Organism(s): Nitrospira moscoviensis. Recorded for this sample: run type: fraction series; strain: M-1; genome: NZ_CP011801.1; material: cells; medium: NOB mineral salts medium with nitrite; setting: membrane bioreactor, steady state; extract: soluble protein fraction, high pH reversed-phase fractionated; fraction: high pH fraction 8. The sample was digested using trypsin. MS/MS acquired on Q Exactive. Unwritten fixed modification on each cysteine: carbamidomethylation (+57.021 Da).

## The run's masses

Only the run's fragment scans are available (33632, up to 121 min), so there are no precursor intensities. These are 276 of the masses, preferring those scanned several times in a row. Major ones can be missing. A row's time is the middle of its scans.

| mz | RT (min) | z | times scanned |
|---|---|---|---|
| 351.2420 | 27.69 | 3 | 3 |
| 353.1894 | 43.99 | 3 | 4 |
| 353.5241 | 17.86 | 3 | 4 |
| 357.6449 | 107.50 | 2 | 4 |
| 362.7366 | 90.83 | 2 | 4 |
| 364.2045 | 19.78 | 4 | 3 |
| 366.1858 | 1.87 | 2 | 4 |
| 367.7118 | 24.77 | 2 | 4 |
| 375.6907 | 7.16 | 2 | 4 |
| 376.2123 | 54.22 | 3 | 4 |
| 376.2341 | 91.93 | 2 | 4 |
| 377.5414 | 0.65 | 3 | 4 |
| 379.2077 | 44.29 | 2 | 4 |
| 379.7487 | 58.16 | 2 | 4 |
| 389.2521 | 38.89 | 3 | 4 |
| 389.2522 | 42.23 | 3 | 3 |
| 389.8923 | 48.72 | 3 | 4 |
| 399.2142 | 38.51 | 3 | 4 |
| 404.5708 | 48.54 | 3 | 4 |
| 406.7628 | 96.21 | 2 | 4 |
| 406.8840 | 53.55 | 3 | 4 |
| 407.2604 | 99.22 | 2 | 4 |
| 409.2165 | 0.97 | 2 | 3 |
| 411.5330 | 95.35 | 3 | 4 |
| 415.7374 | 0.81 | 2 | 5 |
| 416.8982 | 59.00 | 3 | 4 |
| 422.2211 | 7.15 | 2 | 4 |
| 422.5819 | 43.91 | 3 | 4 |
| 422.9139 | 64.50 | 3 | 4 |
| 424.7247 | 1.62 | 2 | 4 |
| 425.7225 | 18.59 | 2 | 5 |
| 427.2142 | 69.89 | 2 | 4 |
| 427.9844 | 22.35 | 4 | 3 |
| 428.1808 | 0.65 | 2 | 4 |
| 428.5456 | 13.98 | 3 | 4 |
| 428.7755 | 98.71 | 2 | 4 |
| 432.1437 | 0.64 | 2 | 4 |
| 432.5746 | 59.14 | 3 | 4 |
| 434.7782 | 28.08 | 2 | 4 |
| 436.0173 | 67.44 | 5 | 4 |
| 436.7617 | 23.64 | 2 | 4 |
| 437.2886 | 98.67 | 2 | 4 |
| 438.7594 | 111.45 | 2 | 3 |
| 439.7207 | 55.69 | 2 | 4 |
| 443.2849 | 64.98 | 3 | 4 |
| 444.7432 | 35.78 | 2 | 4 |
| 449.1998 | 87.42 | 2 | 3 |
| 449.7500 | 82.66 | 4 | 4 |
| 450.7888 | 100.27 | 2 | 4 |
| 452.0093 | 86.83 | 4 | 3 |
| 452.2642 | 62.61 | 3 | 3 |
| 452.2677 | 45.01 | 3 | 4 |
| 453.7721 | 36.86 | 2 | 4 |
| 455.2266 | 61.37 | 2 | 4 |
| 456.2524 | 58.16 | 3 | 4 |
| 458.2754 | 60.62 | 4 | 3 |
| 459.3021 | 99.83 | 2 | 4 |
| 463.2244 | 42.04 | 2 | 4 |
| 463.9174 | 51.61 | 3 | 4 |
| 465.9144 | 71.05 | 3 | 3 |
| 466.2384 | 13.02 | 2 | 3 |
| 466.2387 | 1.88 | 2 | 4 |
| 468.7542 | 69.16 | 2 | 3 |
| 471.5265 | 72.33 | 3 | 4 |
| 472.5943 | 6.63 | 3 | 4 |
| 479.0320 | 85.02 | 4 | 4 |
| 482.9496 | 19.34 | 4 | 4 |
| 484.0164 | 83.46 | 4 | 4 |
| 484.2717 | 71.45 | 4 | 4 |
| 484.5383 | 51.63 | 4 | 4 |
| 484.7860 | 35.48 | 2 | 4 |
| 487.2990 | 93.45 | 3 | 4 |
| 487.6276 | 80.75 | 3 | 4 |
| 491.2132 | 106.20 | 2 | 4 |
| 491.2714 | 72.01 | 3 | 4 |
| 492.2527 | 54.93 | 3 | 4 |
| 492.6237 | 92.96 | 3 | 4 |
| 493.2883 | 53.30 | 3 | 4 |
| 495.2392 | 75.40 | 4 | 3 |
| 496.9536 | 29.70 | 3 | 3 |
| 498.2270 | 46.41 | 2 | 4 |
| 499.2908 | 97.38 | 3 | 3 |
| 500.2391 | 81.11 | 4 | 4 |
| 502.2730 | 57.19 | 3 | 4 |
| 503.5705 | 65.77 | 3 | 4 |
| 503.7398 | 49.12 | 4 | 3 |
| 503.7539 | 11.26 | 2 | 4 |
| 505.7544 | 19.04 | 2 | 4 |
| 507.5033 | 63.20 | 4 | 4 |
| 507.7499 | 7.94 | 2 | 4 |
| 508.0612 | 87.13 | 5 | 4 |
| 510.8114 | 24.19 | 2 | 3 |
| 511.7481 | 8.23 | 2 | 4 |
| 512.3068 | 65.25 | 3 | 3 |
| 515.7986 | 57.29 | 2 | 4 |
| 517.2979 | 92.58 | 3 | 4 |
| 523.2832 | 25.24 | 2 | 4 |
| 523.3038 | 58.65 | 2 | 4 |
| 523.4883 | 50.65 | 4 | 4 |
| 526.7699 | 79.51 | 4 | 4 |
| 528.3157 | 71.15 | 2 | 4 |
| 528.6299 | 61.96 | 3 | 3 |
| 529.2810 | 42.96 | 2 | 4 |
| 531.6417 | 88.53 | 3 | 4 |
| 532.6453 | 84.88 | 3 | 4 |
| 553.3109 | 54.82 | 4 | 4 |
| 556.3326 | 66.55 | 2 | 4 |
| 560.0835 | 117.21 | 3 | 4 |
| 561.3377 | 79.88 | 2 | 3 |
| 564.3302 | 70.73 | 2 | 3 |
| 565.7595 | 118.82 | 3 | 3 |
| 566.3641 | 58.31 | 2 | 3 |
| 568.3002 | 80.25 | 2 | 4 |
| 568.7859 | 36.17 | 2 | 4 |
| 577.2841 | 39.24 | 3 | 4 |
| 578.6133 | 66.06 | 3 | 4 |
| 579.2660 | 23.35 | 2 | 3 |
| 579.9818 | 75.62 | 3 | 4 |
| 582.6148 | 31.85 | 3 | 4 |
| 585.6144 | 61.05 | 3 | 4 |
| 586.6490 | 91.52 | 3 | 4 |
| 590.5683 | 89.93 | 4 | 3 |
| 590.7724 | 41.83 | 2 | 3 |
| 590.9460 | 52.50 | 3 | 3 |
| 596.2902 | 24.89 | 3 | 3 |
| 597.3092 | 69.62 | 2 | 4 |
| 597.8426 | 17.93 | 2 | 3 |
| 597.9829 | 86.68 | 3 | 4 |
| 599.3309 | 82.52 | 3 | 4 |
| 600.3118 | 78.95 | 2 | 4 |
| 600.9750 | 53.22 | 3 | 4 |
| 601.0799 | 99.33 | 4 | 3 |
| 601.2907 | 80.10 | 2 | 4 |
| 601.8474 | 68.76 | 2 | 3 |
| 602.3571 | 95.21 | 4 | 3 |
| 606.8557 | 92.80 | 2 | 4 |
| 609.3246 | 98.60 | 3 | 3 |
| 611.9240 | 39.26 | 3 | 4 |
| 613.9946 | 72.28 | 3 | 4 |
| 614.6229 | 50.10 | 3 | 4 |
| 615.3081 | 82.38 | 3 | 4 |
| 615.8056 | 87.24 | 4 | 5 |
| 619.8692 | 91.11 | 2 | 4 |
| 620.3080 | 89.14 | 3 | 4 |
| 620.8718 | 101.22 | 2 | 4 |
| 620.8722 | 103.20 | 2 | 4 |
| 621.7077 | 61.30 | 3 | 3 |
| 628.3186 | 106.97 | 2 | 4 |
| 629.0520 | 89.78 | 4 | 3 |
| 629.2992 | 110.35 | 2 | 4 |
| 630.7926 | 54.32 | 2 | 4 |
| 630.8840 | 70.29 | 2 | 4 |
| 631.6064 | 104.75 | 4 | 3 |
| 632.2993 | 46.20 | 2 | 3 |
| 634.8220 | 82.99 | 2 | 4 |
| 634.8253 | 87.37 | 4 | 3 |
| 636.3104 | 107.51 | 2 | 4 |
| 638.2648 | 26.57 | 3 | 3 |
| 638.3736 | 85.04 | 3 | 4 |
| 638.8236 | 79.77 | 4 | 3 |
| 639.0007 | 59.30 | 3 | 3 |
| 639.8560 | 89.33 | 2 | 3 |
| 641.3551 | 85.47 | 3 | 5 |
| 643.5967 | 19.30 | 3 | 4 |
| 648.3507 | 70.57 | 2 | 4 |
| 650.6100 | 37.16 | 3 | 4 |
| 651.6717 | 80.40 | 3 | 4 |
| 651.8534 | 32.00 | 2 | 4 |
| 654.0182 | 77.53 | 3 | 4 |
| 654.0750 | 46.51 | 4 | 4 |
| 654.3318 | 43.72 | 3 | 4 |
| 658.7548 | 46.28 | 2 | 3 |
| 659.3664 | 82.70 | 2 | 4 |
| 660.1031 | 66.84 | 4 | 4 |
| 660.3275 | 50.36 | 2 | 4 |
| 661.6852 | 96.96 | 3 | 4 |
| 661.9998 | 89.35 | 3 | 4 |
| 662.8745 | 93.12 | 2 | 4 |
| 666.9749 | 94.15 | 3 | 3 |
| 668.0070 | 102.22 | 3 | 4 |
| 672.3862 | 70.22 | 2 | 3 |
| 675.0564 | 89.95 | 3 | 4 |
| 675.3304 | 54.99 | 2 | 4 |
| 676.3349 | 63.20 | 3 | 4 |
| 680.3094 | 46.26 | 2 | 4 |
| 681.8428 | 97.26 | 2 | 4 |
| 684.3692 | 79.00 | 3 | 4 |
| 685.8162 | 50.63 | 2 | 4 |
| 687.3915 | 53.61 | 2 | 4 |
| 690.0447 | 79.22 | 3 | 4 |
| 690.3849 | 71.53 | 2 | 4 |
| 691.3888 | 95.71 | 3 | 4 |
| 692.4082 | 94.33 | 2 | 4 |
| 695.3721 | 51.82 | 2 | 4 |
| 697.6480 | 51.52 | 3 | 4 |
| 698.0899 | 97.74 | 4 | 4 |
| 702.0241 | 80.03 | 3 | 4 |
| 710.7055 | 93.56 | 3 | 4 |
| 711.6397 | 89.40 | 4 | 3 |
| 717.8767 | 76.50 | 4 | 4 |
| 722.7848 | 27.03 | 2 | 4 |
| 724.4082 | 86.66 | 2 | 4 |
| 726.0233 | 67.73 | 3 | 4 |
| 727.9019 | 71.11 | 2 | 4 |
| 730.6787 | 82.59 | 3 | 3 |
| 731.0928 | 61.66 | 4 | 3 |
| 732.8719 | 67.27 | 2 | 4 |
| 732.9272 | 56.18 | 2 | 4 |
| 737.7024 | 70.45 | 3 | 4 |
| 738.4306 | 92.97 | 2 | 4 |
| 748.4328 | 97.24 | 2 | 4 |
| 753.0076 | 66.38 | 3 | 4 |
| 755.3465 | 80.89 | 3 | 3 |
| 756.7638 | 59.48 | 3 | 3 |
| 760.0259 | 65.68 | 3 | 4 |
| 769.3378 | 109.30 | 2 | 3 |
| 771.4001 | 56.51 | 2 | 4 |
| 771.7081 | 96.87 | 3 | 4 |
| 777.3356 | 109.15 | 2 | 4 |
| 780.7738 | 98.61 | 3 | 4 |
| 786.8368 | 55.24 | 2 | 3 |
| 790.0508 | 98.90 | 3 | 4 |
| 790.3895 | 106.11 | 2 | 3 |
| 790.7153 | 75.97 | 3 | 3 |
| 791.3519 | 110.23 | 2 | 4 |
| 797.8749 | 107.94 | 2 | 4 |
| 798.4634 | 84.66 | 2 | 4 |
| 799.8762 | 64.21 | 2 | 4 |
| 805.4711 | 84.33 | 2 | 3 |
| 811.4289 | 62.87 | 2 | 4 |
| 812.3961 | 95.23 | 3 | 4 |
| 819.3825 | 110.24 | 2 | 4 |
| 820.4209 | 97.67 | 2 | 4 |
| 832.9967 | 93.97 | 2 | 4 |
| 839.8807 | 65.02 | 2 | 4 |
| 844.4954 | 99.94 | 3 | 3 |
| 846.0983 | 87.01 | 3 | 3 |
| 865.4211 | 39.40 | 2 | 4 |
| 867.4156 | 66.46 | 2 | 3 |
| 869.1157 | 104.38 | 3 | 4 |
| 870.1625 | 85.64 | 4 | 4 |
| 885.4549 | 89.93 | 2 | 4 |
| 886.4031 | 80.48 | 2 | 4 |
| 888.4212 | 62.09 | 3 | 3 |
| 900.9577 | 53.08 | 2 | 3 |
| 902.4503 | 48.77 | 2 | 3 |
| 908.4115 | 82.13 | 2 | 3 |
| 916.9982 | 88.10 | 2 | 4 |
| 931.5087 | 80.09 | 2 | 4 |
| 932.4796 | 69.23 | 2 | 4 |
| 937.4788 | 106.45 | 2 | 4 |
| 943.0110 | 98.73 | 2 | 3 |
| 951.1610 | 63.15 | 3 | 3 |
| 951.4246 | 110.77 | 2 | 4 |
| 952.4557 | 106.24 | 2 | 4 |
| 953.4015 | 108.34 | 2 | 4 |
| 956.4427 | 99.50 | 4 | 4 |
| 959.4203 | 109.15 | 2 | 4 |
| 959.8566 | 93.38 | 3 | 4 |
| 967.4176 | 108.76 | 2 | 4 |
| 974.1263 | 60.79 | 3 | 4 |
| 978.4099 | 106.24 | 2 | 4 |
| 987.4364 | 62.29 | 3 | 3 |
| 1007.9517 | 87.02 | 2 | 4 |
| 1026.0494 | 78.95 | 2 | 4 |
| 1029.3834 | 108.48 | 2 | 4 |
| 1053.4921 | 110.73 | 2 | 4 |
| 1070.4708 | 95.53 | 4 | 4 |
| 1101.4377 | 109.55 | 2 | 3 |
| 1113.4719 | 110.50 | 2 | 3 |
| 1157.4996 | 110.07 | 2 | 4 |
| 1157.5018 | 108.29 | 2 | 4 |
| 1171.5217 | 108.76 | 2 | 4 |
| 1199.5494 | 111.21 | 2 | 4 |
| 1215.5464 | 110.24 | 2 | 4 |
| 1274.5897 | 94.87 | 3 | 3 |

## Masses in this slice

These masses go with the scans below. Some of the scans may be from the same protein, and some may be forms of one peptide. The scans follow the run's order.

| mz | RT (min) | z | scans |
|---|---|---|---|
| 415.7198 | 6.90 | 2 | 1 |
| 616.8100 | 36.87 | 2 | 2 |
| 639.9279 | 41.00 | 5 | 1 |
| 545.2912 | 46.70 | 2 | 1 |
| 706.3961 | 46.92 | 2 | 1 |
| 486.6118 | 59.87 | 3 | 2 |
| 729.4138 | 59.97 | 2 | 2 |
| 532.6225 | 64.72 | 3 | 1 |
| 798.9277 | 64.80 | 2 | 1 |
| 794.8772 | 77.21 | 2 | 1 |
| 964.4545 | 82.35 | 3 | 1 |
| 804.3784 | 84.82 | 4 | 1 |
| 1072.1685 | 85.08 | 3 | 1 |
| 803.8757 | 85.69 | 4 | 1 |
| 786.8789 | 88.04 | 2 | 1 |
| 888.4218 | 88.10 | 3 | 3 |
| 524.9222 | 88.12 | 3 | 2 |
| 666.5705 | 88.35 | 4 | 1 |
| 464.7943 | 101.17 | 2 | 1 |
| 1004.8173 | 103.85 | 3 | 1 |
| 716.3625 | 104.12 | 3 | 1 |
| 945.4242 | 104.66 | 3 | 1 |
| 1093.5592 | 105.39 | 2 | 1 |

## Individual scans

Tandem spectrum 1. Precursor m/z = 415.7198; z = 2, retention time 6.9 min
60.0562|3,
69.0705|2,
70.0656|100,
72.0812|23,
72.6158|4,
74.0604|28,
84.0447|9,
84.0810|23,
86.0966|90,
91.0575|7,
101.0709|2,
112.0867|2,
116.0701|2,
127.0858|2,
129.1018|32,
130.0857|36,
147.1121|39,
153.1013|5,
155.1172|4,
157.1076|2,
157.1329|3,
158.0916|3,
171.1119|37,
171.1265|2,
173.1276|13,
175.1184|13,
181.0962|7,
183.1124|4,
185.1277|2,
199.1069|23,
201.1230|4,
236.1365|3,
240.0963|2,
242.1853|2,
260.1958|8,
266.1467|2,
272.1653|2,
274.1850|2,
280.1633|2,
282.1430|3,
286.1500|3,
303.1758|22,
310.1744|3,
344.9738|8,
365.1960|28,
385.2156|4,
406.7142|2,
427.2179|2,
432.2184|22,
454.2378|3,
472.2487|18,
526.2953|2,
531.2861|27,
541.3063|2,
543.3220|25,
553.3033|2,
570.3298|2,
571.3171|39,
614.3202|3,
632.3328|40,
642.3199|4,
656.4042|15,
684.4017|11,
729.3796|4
Top hit: TPTVEQR
How sure: 99%
Source protein: Putative Tn7-like transposition protein C (NITMOv2_0118, A0A0K2G6J0)
What each peak is: y1 +R (175.1184); y2 +Q (303.1758); y3 +E (432.2184); y4 +V (531.2861); y4^2 (266.1467); y5 +T (632.3328); y6 +P (729.3796); y6^2 (365.1960); b2 +TP (199.1069); y1-18 (157.1076); y1-17 (158.0916); y2-17 (286.1500); y5-18 (614.3202); b2-18 (181.0962); b3-18 (282.1430); a1 (74.0604); a2 (171.1119); precursor-18^2 (406.7142); int. TV-28 (173.1276); int. TV-18 (183.1124); int. TV (201.1230); int. PTVE (427.2179); imm(P) (70.0656); imm(V) (72.0812); imm(E-18) (84.0447); imm(Q) (101.0709); imm(R-17) (112.0867)
Likely interfering peptide: RVESVIK/2 at m/z 415.76, with y1 (147.1121); y2 (260.1958); b3 (385.2156); b4 (472.2487); b5 (571.3171); b6 (684.4017)

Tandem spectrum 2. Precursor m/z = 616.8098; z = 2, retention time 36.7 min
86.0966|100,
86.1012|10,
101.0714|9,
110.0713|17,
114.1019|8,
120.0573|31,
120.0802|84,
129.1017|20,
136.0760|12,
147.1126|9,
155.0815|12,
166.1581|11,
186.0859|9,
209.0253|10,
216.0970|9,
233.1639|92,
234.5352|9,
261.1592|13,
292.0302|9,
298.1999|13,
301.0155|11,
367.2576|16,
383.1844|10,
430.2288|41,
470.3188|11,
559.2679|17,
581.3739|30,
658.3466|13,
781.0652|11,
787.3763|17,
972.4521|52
Top hit: FIGQEVEGPEK
How sure: 99%
Source protein: Putative Imidazolonepropionase (NITMOv2_1037, A0A0K2G946)
What each peak is: y1 +K (147.1126); y4 +GPE (430.2288); y5 +E (559.2679); y6 +V (658.3466); y7 +E (787.3763); y9 +GQ (972.4521); b2 +FI (261.1592); y1-18 (129.1017); a2 (233.1639); int. GP (155.0815); int. GQ (186.0859); imm(L/I) (86.0966); imm(Q) (101.0714); imm(F) (120.0802)

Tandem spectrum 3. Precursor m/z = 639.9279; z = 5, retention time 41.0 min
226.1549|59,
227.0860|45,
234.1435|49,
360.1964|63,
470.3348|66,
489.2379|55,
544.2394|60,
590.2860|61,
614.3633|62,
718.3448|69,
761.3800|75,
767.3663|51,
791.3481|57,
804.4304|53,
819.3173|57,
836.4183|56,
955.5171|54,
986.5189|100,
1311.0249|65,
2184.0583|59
Top hit: no peptide assigned

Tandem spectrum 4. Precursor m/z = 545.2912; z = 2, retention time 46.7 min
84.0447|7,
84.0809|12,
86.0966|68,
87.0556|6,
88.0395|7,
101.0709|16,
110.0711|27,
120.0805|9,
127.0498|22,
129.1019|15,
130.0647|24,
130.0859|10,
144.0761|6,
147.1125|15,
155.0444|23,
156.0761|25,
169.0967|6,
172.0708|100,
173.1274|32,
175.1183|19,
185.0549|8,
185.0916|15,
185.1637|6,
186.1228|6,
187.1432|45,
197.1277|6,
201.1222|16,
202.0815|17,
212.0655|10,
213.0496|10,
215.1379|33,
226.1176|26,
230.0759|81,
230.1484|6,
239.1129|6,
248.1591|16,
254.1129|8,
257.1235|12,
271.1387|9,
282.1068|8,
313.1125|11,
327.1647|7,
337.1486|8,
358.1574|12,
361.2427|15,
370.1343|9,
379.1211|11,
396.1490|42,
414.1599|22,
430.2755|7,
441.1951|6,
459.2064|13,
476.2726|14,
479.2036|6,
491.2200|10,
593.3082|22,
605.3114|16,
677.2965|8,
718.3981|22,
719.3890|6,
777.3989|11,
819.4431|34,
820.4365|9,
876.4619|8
Top hit: GNVTLEDLTK
How sure: 99%
Source protein: Putative Tn7-like transposition protein C (NITMOv2_0118, A0A0K2G6J0)
What each peak is: y1 +K (147.1125); y2 +T (248.1591); y3 +L (361.2427); y4 +D (476.2726); y5 +E (605.3114); y6 +L (718.3981); y7 +T (819.4431); b2 +GN (172.0708); b3 +V (271.1387); y1-18 (129.1019); y1-17 (130.0859); y2-18 (230.1484); b2-17 (155.0444); b3-17 (254.1129); a2 (144.0761); int. LED (358.1574); int. TLED (459.2064); imm(E-18) (84.0447); imm(K-17) (84.0809); imm(L/I) (86.0966); imm(N) (87.0556); imm(D) (88.0395)

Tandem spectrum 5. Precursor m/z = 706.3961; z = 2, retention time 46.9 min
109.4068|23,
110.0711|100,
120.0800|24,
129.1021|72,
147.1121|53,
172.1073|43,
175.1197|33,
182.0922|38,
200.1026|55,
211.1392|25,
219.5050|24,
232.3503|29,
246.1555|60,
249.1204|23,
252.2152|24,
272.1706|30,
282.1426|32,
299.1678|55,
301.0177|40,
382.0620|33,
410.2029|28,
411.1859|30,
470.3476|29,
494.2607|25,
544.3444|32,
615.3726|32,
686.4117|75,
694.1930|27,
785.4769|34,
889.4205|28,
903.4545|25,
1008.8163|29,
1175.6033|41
Top hit: QAVEAQVAAGAGVIK
How sure: 99%
Source protein: Putative Imidazolonepropionase (NITMOv2_1037, A0A0K2G946)
What each peak is: y1 +K (147.1121); y6 (544.3444); y7 +A (615.3726); y8 +A (686.4117); y9 +V (785.4769); b2 +QA (200.1026); b3 +V (299.1678); y1-18 (129.1021); b2-18 (182.0922); b3-17 (282.1426); b4-18 (410.2029); b4-17 (411.1859); a2 (172.1073)

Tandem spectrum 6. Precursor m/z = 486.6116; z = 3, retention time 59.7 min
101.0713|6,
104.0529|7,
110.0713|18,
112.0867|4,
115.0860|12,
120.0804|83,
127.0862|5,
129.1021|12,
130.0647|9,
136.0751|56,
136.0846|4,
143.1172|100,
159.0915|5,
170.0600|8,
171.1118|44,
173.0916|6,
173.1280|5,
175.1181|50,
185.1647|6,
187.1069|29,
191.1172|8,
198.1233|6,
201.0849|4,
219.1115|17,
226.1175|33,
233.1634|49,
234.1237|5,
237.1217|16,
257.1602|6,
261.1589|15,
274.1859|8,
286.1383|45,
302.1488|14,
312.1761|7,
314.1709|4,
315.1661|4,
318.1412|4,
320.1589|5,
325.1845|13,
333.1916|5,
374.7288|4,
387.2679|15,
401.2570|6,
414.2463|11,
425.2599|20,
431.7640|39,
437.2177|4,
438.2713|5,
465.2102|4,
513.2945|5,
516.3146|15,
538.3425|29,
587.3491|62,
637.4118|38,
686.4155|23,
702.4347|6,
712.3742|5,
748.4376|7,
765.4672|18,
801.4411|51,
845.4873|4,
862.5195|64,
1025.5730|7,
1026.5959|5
Top hit: IFATYPQVILHR
How sure: 99%
Source protein: Putative Tn7-like transposition protein C (NITMOv2_0118, A0A0K2G6J0)
What each peak is: y1 +R (175.1181); y2 +H (312.1761); y3 +L (425.2599); y4 +I (538.3425); y5 +V (637.4118); y6 +Q (765.4672); y7 +P (862.5195); y7^2 (431.7640); y8^2 +Y (513.2945); b2 +IF (261.1589); y6-17 (748.4376); y6-17^2 (374.7288); y7-17 (845.4873); a2 (233.1634); int. AT (173.0916); int. FA-28 (191.1172); int. PQ-28 (198.1233); int. FA (219.1115); int. PQ (226.1175); int. FAT-18 (302.1488); int. FAT (320.1589); int. PQV (325.1845); int. PQVI (438.2713); imm(Q) (101.0713); imm(H) (110.0713); imm(R-17) (112.0867); imm(F) (120.0804); imm(Y) (136.0751)
Likely interfering peptide: GLDVAELVR/2 at m/z 486.28, with b2 (171.1118); y2 (274.1859); b3 (286.1383); y3 (387.2679); y4 (516.3146); y5 (587.3491); y6 (686.4155); y7 (801.4411)

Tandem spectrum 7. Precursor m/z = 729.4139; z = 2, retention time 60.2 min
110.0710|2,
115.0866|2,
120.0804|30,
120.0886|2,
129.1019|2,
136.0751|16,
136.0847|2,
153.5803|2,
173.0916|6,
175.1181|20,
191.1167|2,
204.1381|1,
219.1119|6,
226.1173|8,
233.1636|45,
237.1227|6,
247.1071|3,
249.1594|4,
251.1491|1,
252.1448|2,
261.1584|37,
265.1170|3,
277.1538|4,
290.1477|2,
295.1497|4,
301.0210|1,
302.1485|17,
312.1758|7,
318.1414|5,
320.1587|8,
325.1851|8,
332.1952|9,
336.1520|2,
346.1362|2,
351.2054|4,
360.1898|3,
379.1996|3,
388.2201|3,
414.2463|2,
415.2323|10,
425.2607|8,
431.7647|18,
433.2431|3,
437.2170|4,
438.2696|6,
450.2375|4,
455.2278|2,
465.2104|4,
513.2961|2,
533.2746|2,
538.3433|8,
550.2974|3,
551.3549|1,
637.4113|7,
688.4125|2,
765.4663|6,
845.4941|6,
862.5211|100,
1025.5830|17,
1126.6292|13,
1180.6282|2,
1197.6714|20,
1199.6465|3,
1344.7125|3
The same neutral mass as scan 6, at another charge. Recurring here: scan 6's y2, y3, y4, y5, y6, y7, y7^2 and y8^2.
Top hit: IFATYPQVILHR
How sure: 99%
Source protein: Putative Tn7-like transposition protein C (NITMOv2_0118, A0A0K2G6J0)
What each peak is: y1 +R (175.1181); y2 +H (312.1758); y3 +L (425.2607); y4 +I (538.3433); y5 +V (637.4113); y6 +Q (765.4663); y7 +P (862.5211); y7^2 (431.7647); y8 +Y (1025.5830); y8^2 (513.2961); y9 +T (1126.6292); y10 +A (1197.6714); b2 +IF (261.1584); b3 +A (332.1952); b4 +T (433.2431); y2-17 (295.1497); y7-17 (845.4941); b4-18 (415.2323); a2 (233.1636); int. AT (173.0916); int. FA-28 (191.1167); int. FA (219.1119); int. PQ (226.1173); int. TY-28 (237.1227); int. TY-18 (247.1071); int. LH (251.1491); int. TY (265.1170); int. FAT-18 (302.1485); int. ATY-18 (318.1414); int. FAT (320.1587); int. PQV (325.1851); int. ATY (336.1520); int. PQVI (438.2696); int. PQVIL (551.3549); int. PQVILH (688.4125); imm(H) (110.0710); imm(F) (120.0804); imm(Y) (136.0751)

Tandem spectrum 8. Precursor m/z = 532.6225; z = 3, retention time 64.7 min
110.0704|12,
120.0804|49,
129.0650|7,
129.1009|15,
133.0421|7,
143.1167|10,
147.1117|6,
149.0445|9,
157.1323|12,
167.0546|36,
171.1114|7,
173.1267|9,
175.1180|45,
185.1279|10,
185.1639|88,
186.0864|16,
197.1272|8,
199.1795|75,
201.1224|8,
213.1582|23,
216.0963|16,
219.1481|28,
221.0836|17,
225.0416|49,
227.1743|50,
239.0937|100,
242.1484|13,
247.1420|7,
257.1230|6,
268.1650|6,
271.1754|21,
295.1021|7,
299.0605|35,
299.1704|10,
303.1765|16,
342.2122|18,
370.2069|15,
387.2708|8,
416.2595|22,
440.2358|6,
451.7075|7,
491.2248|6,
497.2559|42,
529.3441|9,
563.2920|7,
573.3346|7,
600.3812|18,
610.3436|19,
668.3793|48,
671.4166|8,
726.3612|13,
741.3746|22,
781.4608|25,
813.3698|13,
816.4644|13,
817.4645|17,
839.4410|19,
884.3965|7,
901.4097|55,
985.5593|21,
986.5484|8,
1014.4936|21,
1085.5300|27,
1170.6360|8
Top hit: IVGAGLAICMIGGHAR
How sure: 90%
Source protein: Putative Imidazolonepropionase (NITMOv2_1037, A0A0K2G946)
What each peak is: y1 +R (175.1180); y4 +GHA (440.2358); y5 +G (497.2559); y6 +I (610.3436); y7 +M (741.3746); y8 +C (901.4097); y9 +I (1014.4936); y10 +A (1085.5300); b2 +IV (213.1582); a2 (185.1639); int. GAG (186.0864); int. AGL (242.1484); int. GAGL (299.1704); imm(H) (110.0704); imm(C(cam)) (133.0421)

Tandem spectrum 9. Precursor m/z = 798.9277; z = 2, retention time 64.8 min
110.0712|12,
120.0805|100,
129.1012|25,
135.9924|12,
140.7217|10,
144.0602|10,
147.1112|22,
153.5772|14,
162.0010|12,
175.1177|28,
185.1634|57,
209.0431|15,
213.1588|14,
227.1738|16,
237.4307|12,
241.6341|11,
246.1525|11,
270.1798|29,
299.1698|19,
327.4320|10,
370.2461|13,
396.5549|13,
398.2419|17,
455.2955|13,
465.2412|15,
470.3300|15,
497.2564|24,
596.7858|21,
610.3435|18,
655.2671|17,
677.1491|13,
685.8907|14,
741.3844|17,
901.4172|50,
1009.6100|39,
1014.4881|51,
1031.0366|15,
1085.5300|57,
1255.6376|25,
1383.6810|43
Top hit: IVGAGLAICMIGGHAR picked at isotope +1
How sure: 99%
Source protein: Putative Imidazolonepropionase (NITMOv2_1037, A0A0K2G946)
What each peak is: y1 +R (175.1177); y2 +A (246.1525); y5 +GGH (497.2564); y6 +I (610.3435); y7 +M (741.3844); y8 +C (901.4172); y9 +I (1014.4881); y10 +A (1085.5300); y12 +GL (1255.6376); y14 +GA (1383.6810); b2 +IV (213.1588); b3 +G (270.1798); b5 +AG (398.2419); a2 (185.1634); a5 (370.2461); int. GAGL (299.1698); imm(H) (110.0712)

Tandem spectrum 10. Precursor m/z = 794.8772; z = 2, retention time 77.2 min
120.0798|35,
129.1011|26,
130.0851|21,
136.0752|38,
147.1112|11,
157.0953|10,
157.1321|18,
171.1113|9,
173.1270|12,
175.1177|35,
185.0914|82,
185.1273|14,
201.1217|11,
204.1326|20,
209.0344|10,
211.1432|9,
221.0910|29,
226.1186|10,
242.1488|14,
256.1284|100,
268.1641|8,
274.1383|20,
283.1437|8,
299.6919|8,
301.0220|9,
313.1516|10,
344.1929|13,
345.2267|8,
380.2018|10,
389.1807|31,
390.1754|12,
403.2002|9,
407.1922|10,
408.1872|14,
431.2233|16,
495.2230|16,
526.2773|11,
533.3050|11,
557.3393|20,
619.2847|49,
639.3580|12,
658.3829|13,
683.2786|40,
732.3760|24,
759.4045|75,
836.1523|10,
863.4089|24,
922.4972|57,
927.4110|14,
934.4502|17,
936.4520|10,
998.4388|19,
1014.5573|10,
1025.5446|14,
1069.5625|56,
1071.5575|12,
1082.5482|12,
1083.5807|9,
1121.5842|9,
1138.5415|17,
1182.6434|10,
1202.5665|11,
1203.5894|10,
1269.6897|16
Top hit: TTALGFAMIGMSGM[+15.9949]GK
How sure: 99%
Source protein: Putative Tn7-like transposition protein C (NITMOv2_0118, A0A0K2G6J0)
What each peak is: y1 +K (147.1112); y2 +G (204.1326); y4 +GM[+15.9949] (408.1872); y5 +S (495.2230); y7 +GM (683.2786); y9 +MI (927.4110); y10 +A (998.4388); b3 +TTA (274.1383); y1-18 (129.1011); y1-17 (130.0851); y4-64 (344.1929); y5-64 (431.2233); y7-64 (619.2847); y8-17^2 (390.1754); y9-64 (863.4089); b2-18 (185.0914); b3-18 (256.1284); int. ALG (242.1488); int. IGMS (389.1807); imm(F) (120.0798)
Likely interfering peptide: YGVSIFYTTPTAIR/2 at m/z 794.92, with y1 (175.1177); b2 (221.0910); b4 (407.1922); y5 (557.3393); y6 (658.3829); y8 (922.4972); y9 (1069.5625); y10 (1182.6434)

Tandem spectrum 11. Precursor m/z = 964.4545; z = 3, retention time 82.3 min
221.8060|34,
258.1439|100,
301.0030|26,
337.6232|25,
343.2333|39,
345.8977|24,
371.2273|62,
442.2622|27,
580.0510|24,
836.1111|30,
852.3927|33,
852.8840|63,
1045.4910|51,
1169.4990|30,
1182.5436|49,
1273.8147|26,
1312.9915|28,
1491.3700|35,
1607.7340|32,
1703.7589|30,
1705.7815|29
Top hit: SGLLIAMGTDAGTPFNYHGENAQELER
How sure: 60%
Source protein: Putative Imidazolonepropionase (NITMOv2_1037, A0A0K2G946), if the peptide is right
What each peak is: y9 (1045.4910); y10 +H (1182.5436); y14 (1703.7589); y14^2 (852.3927); b3 +SGL (258.1439); b4 +L (371.2273); a4 (343.2333)

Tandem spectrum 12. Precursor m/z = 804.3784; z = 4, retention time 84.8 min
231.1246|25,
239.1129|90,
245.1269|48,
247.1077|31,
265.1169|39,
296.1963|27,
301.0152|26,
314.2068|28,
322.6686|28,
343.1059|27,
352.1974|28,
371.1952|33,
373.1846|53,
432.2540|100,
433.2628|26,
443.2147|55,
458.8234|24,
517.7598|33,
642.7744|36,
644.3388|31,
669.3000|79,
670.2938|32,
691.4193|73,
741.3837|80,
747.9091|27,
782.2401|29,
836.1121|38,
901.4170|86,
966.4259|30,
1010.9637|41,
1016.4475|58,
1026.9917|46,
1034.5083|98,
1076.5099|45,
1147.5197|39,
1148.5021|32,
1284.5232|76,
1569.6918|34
Top hit: EYEKHPFPFQQLVWVHMDCPPDGSLR picked at isotope +2
How sure: 80%
Source protein: Putative Tn7-like transposition protein C (NITMOv2_0118, A0A0K2G6J0), if the peptide is right
What each peak is: y4 (432.2540); y6 +PD (644.3388); y6^2 (322.6686); y7 +P (741.3837); y7^2 (371.1952); y8 +C (901.4170); y9 +D (1016.4475); y11 +HM (1284.5232); y11^2 (642.7744); y13 +WV (1569.6918); y17-17^2 (1010.9637); b5-18 (669.3000); b5-17 (670.2938); a2 (265.1169); int. PF (245.1269); int. PFQ (373.1846)

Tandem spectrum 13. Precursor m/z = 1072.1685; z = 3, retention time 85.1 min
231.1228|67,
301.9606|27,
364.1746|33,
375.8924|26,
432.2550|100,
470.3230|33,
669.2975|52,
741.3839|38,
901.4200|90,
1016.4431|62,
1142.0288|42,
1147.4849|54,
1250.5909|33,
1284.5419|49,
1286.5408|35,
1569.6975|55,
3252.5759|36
Top hit: EYEKHPFPFQQ[+0.9840]LVWVHMDCPPDGSLR picked at isotope +1
How sure: 35%
Close rivals: EYEKHPFPFQ[+0.9840]QLVWVHMDCPPDGSLR picked at isotope +1 (35%); EYEKHPFPFQQLVWVHMDCPPDGSLR picked at isotope +2 (20%)
Source protein: Putative Tn7-like transposition protein C (NITMOv2_0118, A0A0K2G6J0)
What each peak is for the leading candidate: y4 (432.2550); y7 +PPD (741.3839); y8 +C (901.4200); y9 +D (1016.4431); y10 +M (1147.4849); y11 +H (1284.5419); y13 +WV (1569.6975); y19^2 (1142.0288); b5-18 (669.2975)

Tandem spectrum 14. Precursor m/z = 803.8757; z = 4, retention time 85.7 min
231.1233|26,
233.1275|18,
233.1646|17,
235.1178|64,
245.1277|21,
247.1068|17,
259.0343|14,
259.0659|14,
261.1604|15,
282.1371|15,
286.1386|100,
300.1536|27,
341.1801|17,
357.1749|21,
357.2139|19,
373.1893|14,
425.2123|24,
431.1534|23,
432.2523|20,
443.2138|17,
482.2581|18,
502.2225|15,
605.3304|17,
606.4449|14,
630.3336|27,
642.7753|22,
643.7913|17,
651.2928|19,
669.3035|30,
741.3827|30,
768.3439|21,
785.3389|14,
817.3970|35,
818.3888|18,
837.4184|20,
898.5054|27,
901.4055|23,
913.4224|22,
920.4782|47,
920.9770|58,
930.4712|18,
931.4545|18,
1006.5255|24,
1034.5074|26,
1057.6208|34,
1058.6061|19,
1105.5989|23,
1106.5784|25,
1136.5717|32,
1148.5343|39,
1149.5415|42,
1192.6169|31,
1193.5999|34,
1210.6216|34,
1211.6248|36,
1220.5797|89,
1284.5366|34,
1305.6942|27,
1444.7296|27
Top hit: EYEKHPFPFQQLVWVHMDCPPDGSLR
How sure: 60%
Source protein: Putative Tn7-like transposition protein C (NITMOv2_0118, A0A0K2G6J0), if the peptide is right
What each peak is: y4 (432.2523); y7 +PPD (741.3827); y8 +C (901.4055); y11 +HMD (1284.5366); y11^2 (642.7753); y13^2 +WV (785.3389); b5-18 (669.3035); b7-18 (913.4224); b10-17^2 (643.7913)

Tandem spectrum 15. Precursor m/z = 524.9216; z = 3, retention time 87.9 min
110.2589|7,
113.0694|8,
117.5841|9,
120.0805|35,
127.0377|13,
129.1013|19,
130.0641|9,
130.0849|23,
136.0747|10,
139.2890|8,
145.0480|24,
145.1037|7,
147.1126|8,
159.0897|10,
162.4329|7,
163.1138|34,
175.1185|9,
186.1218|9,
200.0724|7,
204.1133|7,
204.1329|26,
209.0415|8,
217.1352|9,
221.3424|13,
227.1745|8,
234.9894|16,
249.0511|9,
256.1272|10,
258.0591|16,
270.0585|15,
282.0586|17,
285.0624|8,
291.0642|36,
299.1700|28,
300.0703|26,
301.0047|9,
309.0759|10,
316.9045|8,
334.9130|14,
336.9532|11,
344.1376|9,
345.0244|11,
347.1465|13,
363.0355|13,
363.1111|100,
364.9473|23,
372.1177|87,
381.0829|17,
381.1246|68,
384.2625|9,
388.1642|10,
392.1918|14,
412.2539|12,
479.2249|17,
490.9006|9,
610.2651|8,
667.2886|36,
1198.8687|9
Relative to scan 10, this peptide measures about 16.00 Da lighter. Recurring here: scan 10's y1 and y2. Shifted by that mass: that scan's y4 to 392.1918, y5 to 479.2249, y7 to 667.2886.
Top hit: TTALGFAMIGMSGMGK
How sure: 90%
Source protein: Putative Tn7-like transposition protein C (NITMOv2_0118, A0A0K2G6J0)
What each peak is: y1 +K (147.1126); y2 +G (204.1329); y4 +GM (392.1918); y5 +S (479.2249); y6 +M (610.2651); y7 +G (667.2886); y1-18 (129.1013); y1-17 (130.0849); y2-18 (186.1218); b3-18 (256.1272); imm(F) (120.0805)

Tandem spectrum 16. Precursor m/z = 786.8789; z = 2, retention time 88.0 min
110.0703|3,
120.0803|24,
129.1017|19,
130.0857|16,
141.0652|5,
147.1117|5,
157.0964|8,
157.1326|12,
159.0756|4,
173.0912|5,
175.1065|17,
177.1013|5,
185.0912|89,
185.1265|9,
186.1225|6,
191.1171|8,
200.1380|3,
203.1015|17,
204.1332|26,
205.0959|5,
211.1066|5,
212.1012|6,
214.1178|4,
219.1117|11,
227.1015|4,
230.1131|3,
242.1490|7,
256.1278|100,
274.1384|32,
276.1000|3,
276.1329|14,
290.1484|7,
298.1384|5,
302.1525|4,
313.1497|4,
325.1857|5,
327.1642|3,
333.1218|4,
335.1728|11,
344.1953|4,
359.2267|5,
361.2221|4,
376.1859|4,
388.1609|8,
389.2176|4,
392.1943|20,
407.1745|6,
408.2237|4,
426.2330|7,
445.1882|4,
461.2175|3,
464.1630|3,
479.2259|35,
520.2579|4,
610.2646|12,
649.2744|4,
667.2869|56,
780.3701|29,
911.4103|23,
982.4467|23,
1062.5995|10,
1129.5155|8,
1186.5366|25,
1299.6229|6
The same neutral mass as scan 15, at another charge and at about the same time. The peaks in common include scan 15's y1, y2, y4, y5, y6 and y7.
Top hit: TTALGFAMIGMSGMGK
How sure: 99%
Source protein: Putative Tn7-like transposition protein C (NITMOv2_0118, A0A0K2G6J0)
What each peak is: y1 +K (147.1117); y2 +G (204.1332); y3 +M (335.1728); y4 +G (392.1943); y5 +S (479.2259); y6 +M (610.2646); y7 +G (667.2869); y8 +I (780.3701); y9 +M (911.4103); y10 +A (982.4467); y11 +F (1129.5155); y12 +G (1186.5366); y13 +L (1299.6229); b2 +TT (203.1015); b3 +A (274.1384); y1-18 (129.1017); y1-17 (130.0857); y2-18 (186.1225); y5-18 (461.2175); y7-18 (649.2744); b2-18 (185.0912); b3-18 (256.1278); b5-18 (426.2330); a2 (175.1065); int. AL-28 (157.1326); int. TA (173.0912); int. GF-28 (177.1013); int. AL (185.1265); int. FA-28 (191.1171); int. GF (205.0959); int. FA (219.1117); int. ALG (242.1490); int. GMS (276.1000); int. GFA (276.1329); int. MIG (302.1525); int. GMSG (333.1218); int. ALGF (389.2176); int. GFAM (407.1745); imm(F) (120.0803)

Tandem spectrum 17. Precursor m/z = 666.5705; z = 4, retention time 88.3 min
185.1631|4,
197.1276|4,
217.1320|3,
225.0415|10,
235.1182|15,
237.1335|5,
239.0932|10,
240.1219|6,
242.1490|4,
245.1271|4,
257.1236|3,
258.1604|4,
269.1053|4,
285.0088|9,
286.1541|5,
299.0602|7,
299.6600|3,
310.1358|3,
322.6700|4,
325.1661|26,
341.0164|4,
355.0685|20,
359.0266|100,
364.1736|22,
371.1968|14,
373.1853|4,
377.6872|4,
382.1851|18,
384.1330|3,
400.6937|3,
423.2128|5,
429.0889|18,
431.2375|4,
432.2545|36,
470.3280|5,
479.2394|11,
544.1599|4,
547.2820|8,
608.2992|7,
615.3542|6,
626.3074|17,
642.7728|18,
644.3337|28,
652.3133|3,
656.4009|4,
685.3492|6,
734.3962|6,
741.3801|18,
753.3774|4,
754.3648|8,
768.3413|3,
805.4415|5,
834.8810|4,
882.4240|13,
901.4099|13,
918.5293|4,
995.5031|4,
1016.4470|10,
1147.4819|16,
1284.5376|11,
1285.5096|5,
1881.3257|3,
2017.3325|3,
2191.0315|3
Top hit: HPFPFQQLVWVHMDCPPDGSLR
How sure: 99%
Source protein: Putative Tn7-like transposition protein C (NITMOv2_0118, A0A0K2G6J0)
What each peak is: y4 (432.2545); y5 +D (547.2820); y6 +P (644.3337); y6^2 (322.6700); y7 +P (741.3801); y7^2 (371.1968); y8 +C (901.4099); y9 +D (1016.4470); y10 +M (1147.4819); y11 +H (1284.5376); y11^2 (642.7728); y14^2 +VWV (834.8810); b2 +HP (235.1182); b3 +F (382.1851); b4 +P (479.2394); b4^2 (240.1219); b5 +F (626.3074); b6 +Q (754.3648); b6^2 (377.6872); b7 +Q (882.4240); b8 +L (995.5031); b3-18 (364.1736); b5-18 (608.2992); int. PF-28 (217.1320); int. VH (237.1335); int. QL (242.1490); int. PF (245.1271); int. QQ (257.1236); int. VW-28 (258.1604); int. HM (269.1053); int. VW (286.1541); int. PPD (310.1358); int. PFQ (373.1853); int. HMD (384.1330); int. WVH (423.2128); int. HMDC (544.1599)

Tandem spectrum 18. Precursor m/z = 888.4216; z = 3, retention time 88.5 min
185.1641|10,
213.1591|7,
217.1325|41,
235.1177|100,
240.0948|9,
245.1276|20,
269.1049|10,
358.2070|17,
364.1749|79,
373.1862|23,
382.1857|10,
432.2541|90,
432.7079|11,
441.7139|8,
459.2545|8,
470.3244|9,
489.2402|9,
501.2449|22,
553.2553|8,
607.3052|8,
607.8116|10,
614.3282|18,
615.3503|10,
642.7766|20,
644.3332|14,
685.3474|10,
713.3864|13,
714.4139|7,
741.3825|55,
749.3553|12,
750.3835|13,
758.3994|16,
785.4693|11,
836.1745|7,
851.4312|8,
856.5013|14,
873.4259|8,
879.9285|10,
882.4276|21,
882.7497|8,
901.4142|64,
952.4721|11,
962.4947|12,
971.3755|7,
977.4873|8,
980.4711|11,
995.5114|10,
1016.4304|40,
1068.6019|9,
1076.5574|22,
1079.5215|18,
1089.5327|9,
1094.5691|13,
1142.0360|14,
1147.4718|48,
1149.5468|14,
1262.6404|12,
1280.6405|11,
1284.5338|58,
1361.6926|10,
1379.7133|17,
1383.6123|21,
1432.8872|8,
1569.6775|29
Same neutral mass as scan 17, in a different charge state and at about the same time. Recurring here: that scan's y4, y6, y7, y8, y9, y10, y11 and y11^2.
Top hit: HPFPFQQLVWVHMDCPPDGSLR
How sure: 99%
Source protein: Putative Tn7-like transposition protein C (NITMOv2_0118, A0A0K2G6J0)
What each peak is: y4 (432.2541); y6 +PD (644.3332); y7 +P (741.3825); y8 +C (901.4142); y9 +D (1016.4304); y10 +M (1147.4718); y11 +H (1284.5338); y11^2 (642.7766); y12 +V (1383.6123); y13 +W (1569.6775); b2 +HP (235.1177); b3 +F (382.1857); b7 (882.4276); b7^2 (441.7139); b8 +L (995.5114); b9 +V (1094.5691); b10 +W (1280.6405); b11 +V (1379.7133); y3-17 (358.2070); b3-18 (364.1749); b7-18^2 (432.7079); b8-18 (977.4873); b9-18 (1076.5574); b10-18 (1262.6404); b11-18 (1361.6926); b12-17^2 (750.3835); b14-17^2 (873.4259); precursor-17^3 (882.7497); int. LV-28 (185.1641); int. LV (213.1591); int. PF-28 (217.1325); int. PF (245.1276); int. HM (269.1049); int. PFQ (373.1862); int. PFQQ (501.2449); int. PFQQL (614.3282)

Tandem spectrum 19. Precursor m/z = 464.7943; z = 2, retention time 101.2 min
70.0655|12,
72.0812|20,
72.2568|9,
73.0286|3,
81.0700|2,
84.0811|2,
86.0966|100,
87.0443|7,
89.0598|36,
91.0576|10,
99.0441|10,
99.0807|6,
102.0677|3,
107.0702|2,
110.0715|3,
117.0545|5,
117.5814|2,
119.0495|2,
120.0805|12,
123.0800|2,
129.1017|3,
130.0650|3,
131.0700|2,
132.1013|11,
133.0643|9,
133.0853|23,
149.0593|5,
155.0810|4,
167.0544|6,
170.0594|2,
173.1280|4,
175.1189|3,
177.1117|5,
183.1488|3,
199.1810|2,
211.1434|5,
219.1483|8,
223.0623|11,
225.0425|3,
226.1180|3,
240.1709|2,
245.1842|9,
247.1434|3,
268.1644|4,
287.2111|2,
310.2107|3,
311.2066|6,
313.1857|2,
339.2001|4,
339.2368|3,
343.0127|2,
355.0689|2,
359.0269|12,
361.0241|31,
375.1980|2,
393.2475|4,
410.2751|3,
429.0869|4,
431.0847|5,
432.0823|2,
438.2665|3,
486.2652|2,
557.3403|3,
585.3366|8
Top hit: FVAGPLVLL
How sure: 99%
Source protein: Putative Imidazolonepropionase (NITMOv2_1037, A0A0K2G946)
What each peak is: y1 +L (132.1013); y2 +L (245.1842); b2 +FV (247.1434); b4 +AG (375.1980); b6 +PL (585.3366); a2 (219.1483); a6 (557.3403); int. AGP (226.1180); int. GPL (268.1644); int. PLV (310.2107); int. AGPL (339.2001); imm(P) (70.0655); imm(V) (72.0812); imm(L/I) (86.0966); imm(F) (120.0805)

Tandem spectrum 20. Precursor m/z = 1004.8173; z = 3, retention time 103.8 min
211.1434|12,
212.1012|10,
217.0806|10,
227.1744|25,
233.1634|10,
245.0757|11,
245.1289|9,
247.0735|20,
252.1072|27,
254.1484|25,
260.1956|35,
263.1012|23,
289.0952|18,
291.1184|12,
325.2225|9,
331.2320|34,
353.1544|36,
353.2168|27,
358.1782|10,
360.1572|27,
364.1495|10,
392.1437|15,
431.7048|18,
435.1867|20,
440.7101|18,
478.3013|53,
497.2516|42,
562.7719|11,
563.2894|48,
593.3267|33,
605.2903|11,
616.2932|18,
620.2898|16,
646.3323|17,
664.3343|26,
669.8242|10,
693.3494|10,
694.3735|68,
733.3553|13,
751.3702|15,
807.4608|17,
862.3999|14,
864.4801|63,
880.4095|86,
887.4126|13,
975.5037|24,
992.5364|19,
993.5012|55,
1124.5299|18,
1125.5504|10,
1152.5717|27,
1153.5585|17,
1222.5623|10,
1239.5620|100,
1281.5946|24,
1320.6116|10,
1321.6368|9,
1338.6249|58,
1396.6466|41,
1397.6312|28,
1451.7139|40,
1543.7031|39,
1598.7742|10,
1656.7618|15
Top hit: HNTPITSELM[+15.9949]DVLFDECQGITDFAIK picked at isotope +2
How sure: 90%
Source protein: Putative Tn7-like transposition protein C (NITMOv2_0118, A0A0K2G6J0)
What each peak is: y2 +IK (260.1956); y3 +A (331.2320); y4 +F (478.3013); y5 +D (593.3267); y6 +T (694.3735); y7 +I (807.4608); y8 +G (864.4801); y9 +Q (992.5364); y10 +C (1152.5717); y11 +E (1281.5946); y12 +D (1396.6466); y13 +F (1543.7031); b2 +HN (252.1072); b3 +T (353.1544); b5 +PI (563.2894); b6 +T (664.3343); b7 +S (751.3702); b8 +E (880.4095); b8^2 (440.7101); b9 +L (993.5012); b9^2 (497.2516); y23-18^2 (1320.6116); b6-18 (646.3323); b7-18 (733.3553); b8-18 (862.3999); b8-18^2 (431.7048); int. PI (211.1434); int. SE (217.0806); int. DE (245.0757); int. FD (263.1012); int. CQ (289.0952); int. TDF (364.1495); int. FDE (392.1437); int. TDFA (435.1867)

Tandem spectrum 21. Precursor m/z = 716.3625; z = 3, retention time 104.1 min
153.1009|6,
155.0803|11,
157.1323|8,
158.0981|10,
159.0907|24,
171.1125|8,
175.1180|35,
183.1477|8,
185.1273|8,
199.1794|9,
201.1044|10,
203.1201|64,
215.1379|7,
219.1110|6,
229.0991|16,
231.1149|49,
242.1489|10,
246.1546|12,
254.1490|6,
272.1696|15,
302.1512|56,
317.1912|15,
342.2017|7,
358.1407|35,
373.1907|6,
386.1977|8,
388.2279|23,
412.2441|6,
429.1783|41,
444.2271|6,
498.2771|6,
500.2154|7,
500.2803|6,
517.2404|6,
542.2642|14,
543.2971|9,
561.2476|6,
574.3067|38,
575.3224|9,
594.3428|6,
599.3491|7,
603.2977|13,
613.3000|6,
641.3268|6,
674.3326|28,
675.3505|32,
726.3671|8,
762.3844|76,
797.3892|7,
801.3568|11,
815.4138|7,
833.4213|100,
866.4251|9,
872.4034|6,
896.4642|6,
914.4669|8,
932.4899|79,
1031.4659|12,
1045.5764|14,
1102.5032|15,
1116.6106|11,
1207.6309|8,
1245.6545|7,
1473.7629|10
Top hit: MVALGMAPMEAIVASTWAAAR
How sure: 99%
Source protein: Putative Imidazolonepropionase (NITMOv2_1037, A0A0K2G946)
What each peak is: y1 +R (175.1180); y2 +A (246.1546); y3 +A (317.1912); y4 +A (388.2279); y5 +W (574.3067); y6 +T (675.3505); y7 +S (762.3844); y8 +A (833.4213); y9 +V (932.4899); y10 +I (1045.5764); y11 +A (1116.6106); y12 +E (1245.6545); b2 +MV (231.1149); b3 +A (302.1512); b6 +LGM (603.2977); b7 +A (674.3326); b10 +PME (1031.4659); b11 +A (1102.5032); y8-18 (815.4138); a2 (203.1201); int. AL-28 (157.1323); int. VA (171.1125); int. AL (185.1273); int. PM-28 (201.1044); int. PM (229.0991); int. ALG (242.1489); int. PME (358.1407); int. ALGM (373.1907); int. APME (429.1783); int. PMEAI (542.2642); int. PMEAIV (641.3268); imm(W) (159.0907)

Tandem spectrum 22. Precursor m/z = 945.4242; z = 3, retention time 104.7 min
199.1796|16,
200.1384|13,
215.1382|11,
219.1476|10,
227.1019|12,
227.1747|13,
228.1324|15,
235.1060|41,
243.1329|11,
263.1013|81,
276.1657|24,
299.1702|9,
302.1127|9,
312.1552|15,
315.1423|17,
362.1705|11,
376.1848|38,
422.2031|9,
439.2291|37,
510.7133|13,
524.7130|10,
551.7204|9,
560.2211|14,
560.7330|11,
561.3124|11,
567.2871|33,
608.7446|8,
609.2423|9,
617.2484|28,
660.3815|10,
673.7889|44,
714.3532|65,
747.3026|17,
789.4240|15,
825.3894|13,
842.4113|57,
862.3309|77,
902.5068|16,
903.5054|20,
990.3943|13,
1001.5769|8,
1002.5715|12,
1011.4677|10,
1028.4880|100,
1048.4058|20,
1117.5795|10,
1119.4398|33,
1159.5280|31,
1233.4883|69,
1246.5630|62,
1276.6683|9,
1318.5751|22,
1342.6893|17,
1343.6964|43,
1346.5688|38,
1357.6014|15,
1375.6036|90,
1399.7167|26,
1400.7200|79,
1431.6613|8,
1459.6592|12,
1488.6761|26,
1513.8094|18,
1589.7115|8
Top hit: MDRNTEDWANLIESMWQFQYTR
How sure: 99%
Source protein: Putative Tn7-like transposition protein C (NITMOv2_0118, A0A0K2G6J0)
What each peak is: y2 +TR (276.1657); y3 +Y (439.2291); y4 +Q (567.2871); y5 +F (714.3532); y6 +Q (842.4113); y7 +W (1028.4880); y8 +M (1159.5280); y9 +S (1246.5630); y10 +E (1375.6036); y11 +I (1488.6761); b6 (747.3026); b7 +D (862.3309); b8 +W (1048.4058); b8^2 (524.7130); b9 +A (1119.4398); b9^2 (560.2211); b10 +N (1233.4883); b10^2 (617.2484); b11 +L (1346.5688); b11^2 (673.7889); b12 +I (1459.6592); y3-17 (422.2031); y6-17 (825.3894); y7-17 (1011.4677); y10-18 (1357.6014); b9-17^2 (551.7204); a11 (1318.5751); a12 (1431.6613); int. LI-28 (199.1796); int. NL-28 (200.1384); int. IE-28 (215.1382); int. LI (227.1747); int. NL (228.1324); int. IE (243.1329); int. ANL (299.1702); int. DW (302.1127); int. WQ (315.1423)

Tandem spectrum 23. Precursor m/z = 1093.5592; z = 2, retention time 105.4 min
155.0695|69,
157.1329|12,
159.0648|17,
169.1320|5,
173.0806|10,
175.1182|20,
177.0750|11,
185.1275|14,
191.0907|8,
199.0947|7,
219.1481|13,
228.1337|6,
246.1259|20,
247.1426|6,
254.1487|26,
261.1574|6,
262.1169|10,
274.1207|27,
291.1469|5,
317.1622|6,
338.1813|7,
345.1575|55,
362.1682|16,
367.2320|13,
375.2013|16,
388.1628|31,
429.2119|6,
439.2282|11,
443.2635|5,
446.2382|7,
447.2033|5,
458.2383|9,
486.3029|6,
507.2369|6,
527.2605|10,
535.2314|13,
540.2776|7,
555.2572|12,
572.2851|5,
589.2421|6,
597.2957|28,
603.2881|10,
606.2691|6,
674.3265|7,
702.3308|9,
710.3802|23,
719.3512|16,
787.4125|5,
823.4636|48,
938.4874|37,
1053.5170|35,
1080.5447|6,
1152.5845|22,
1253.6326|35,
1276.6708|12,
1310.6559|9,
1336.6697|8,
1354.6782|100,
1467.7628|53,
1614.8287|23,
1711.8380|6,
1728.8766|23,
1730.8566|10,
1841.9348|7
Top hit: ALCLNFITTVDDILGTTYR
How sure: 99%
Source protein: Putative Tn7-like transposition protein C (NITMOv2_0118, A0A0K2G6J0)
What each peak is: y1 +R (175.1182); y2 +Y (338.1813); y3 +T (439.2282); y4 +T (540.2776); y5 +G (597.2957); y6 +L (710.3802); y7 +I (823.4636); y8 +D (938.4874); y9 +D (1053.5170); y9^2 (527.2605); y10 +V (1152.5845); y11 +T (1253.6326); y12 +T (1354.6782); y13 +I (1467.7628); y14 +F (1614.8287); y15 +N (1728.8766); b2 +AL (185.1275); b3 +C (345.1575); b4 +L (458.2383); b5 +N (572.2851); b6 +F (719.3512); y12-18 (1336.6697); y15-17 (1711.8380); b5-17 (555.2572); b6-17 (702.3308); b16-17 (1730.8566); a2 (157.1329); a3 (317.1622); int. LN (228.1337); int. LC-28 (246.1259); int. FI (261.1574); int. NF (262.1169); int. LC (274.1207); int. LNF (375.2013); int. CLN (388.1628); int. CLNF (535.2314)

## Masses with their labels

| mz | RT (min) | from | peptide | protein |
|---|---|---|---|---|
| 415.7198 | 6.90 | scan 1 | TPTVEQR | Putative Tn7-like transposition protein C (A0A0K2G6J0) |
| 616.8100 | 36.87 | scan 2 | FIGQEVEGPEK | Putative Imidazolonepropionase (A0A0K2G946) |
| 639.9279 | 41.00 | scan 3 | unlabelled | - |
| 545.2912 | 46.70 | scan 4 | GNVTLEDLTK | Putative Tn7-like transposition protein C (A0A0K2G6J0) |
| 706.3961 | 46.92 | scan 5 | QAVEAQVAAGAGVIK | Putative Imidazolonepropionase (A0A0K2G946) |
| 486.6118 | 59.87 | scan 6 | IFATYPQVILHR | Putative Tn7-like transposition protein C (A0A0K2G6J0) |
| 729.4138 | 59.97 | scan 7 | IFATYPQVILHR | Putative Tn7-like transposition protein C (A0A0K2G6J0) |
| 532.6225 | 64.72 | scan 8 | IVGAGLAICMIGGHAR | Putative Imidazolonepropionase (A0A0K2G946) |
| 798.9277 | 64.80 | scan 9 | IVGAGLAICMIGGHAR picked at isotope +1 | Putative Imidazolonepropionase (A0A0K2G946) |
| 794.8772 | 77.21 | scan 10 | TTALGFAMIGMSGM[+15.9949]GK | Putative Tn7-like transposition protein C (A0A0K2G6J0) |
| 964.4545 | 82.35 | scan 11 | SGLLIAMGTDAGTPFNYHGENAQELER (uncertain) | Putative Imidazolonepropionase (A0A0K2G946), if the peptide is right |
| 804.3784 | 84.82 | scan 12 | EYEKHPFPFQQLVWVHMDCPPDGSLR picked at isotope +2 (uncertain) | Putative Tn7-like transposition protein C (A0A0K2G6J0), if the peptide is right |
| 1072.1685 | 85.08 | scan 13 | EYEKHPFPFQQ[+0.9840]LVWVHMDCPPDGSLR picked at isotope +1 (uncertain) | Putative Tn7-like transposition protein C (A0A0K2G6J0) |
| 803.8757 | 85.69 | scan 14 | EYEKHPFPFQQLVWVHMDCPPDGSLR (uncertain) | Putative Tn7-like transposition protein C (A0A0K2G6J0), if the peptide is right |
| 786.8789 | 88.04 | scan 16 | TTALGFAMIGMSGMGK | Putative Tn7-like transposition protein C (A0A0K2G6J0) |
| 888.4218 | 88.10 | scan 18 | HPFPFQQLVWVHMDCPPDGSLR | Putative Tn7-like transposition protein C (A0A0K2G6J0) |
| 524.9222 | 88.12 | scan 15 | TTALGFAMIGMSGMGK | Putative Tn7-like transposition protein C (A0A0K2G6J0) |
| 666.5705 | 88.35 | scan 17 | HPFPFQQLVWVHMDCPPDGSLR | Putative Tn7-like transposition protein C (A0A0K2G6J0) |
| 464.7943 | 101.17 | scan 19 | FVAGPLVLL | Putative Imidazolonepropionase (A0A0K2G946) |
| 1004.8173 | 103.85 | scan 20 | HNTPITSELM[+15.9949]DVLFDECQGITDFAIK picked at isotope +2 | Putative Tn7-like transposition protein C (A0A0K2G6J0) |
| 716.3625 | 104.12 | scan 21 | MVALGMAPMEAIVASTWAAAR | Putative Imidazolonepropionase (A0A0K2G946) |
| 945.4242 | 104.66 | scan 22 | MDRNTEDWANLIESMWQFQYTR | Putative Tn7-like transposition protein C (A0A0K2G6J0) |
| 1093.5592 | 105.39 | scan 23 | ALCLNFITTVDDILGTTYR | Putative Tn7-like transposition protein C (A0A0K2G6J0) |

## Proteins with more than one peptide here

- Scans 1, 4, 6, 7, 10, 13, 15, 16, 17, 18, 20, 22 and 23: 9 peptides of Putative Tn7-like transposition protein C (NITMOv2_0118, A0A0K2G6J0). These scans cover residues 131-153, 160-216, 312-359 and 401-410 of its 530 residues. Scans 12 and 14 may belong here too.
- Scans 2, 5, 8, 9, 19 and 21: 5 peptides of Putative Imidazolonepropionase (NITMOv2_1037, A0A0K2G946). These scans cover residues 132-158, 161-175, 326-346 and 394-402 of its 402 residues. Scan 11 may belong here too.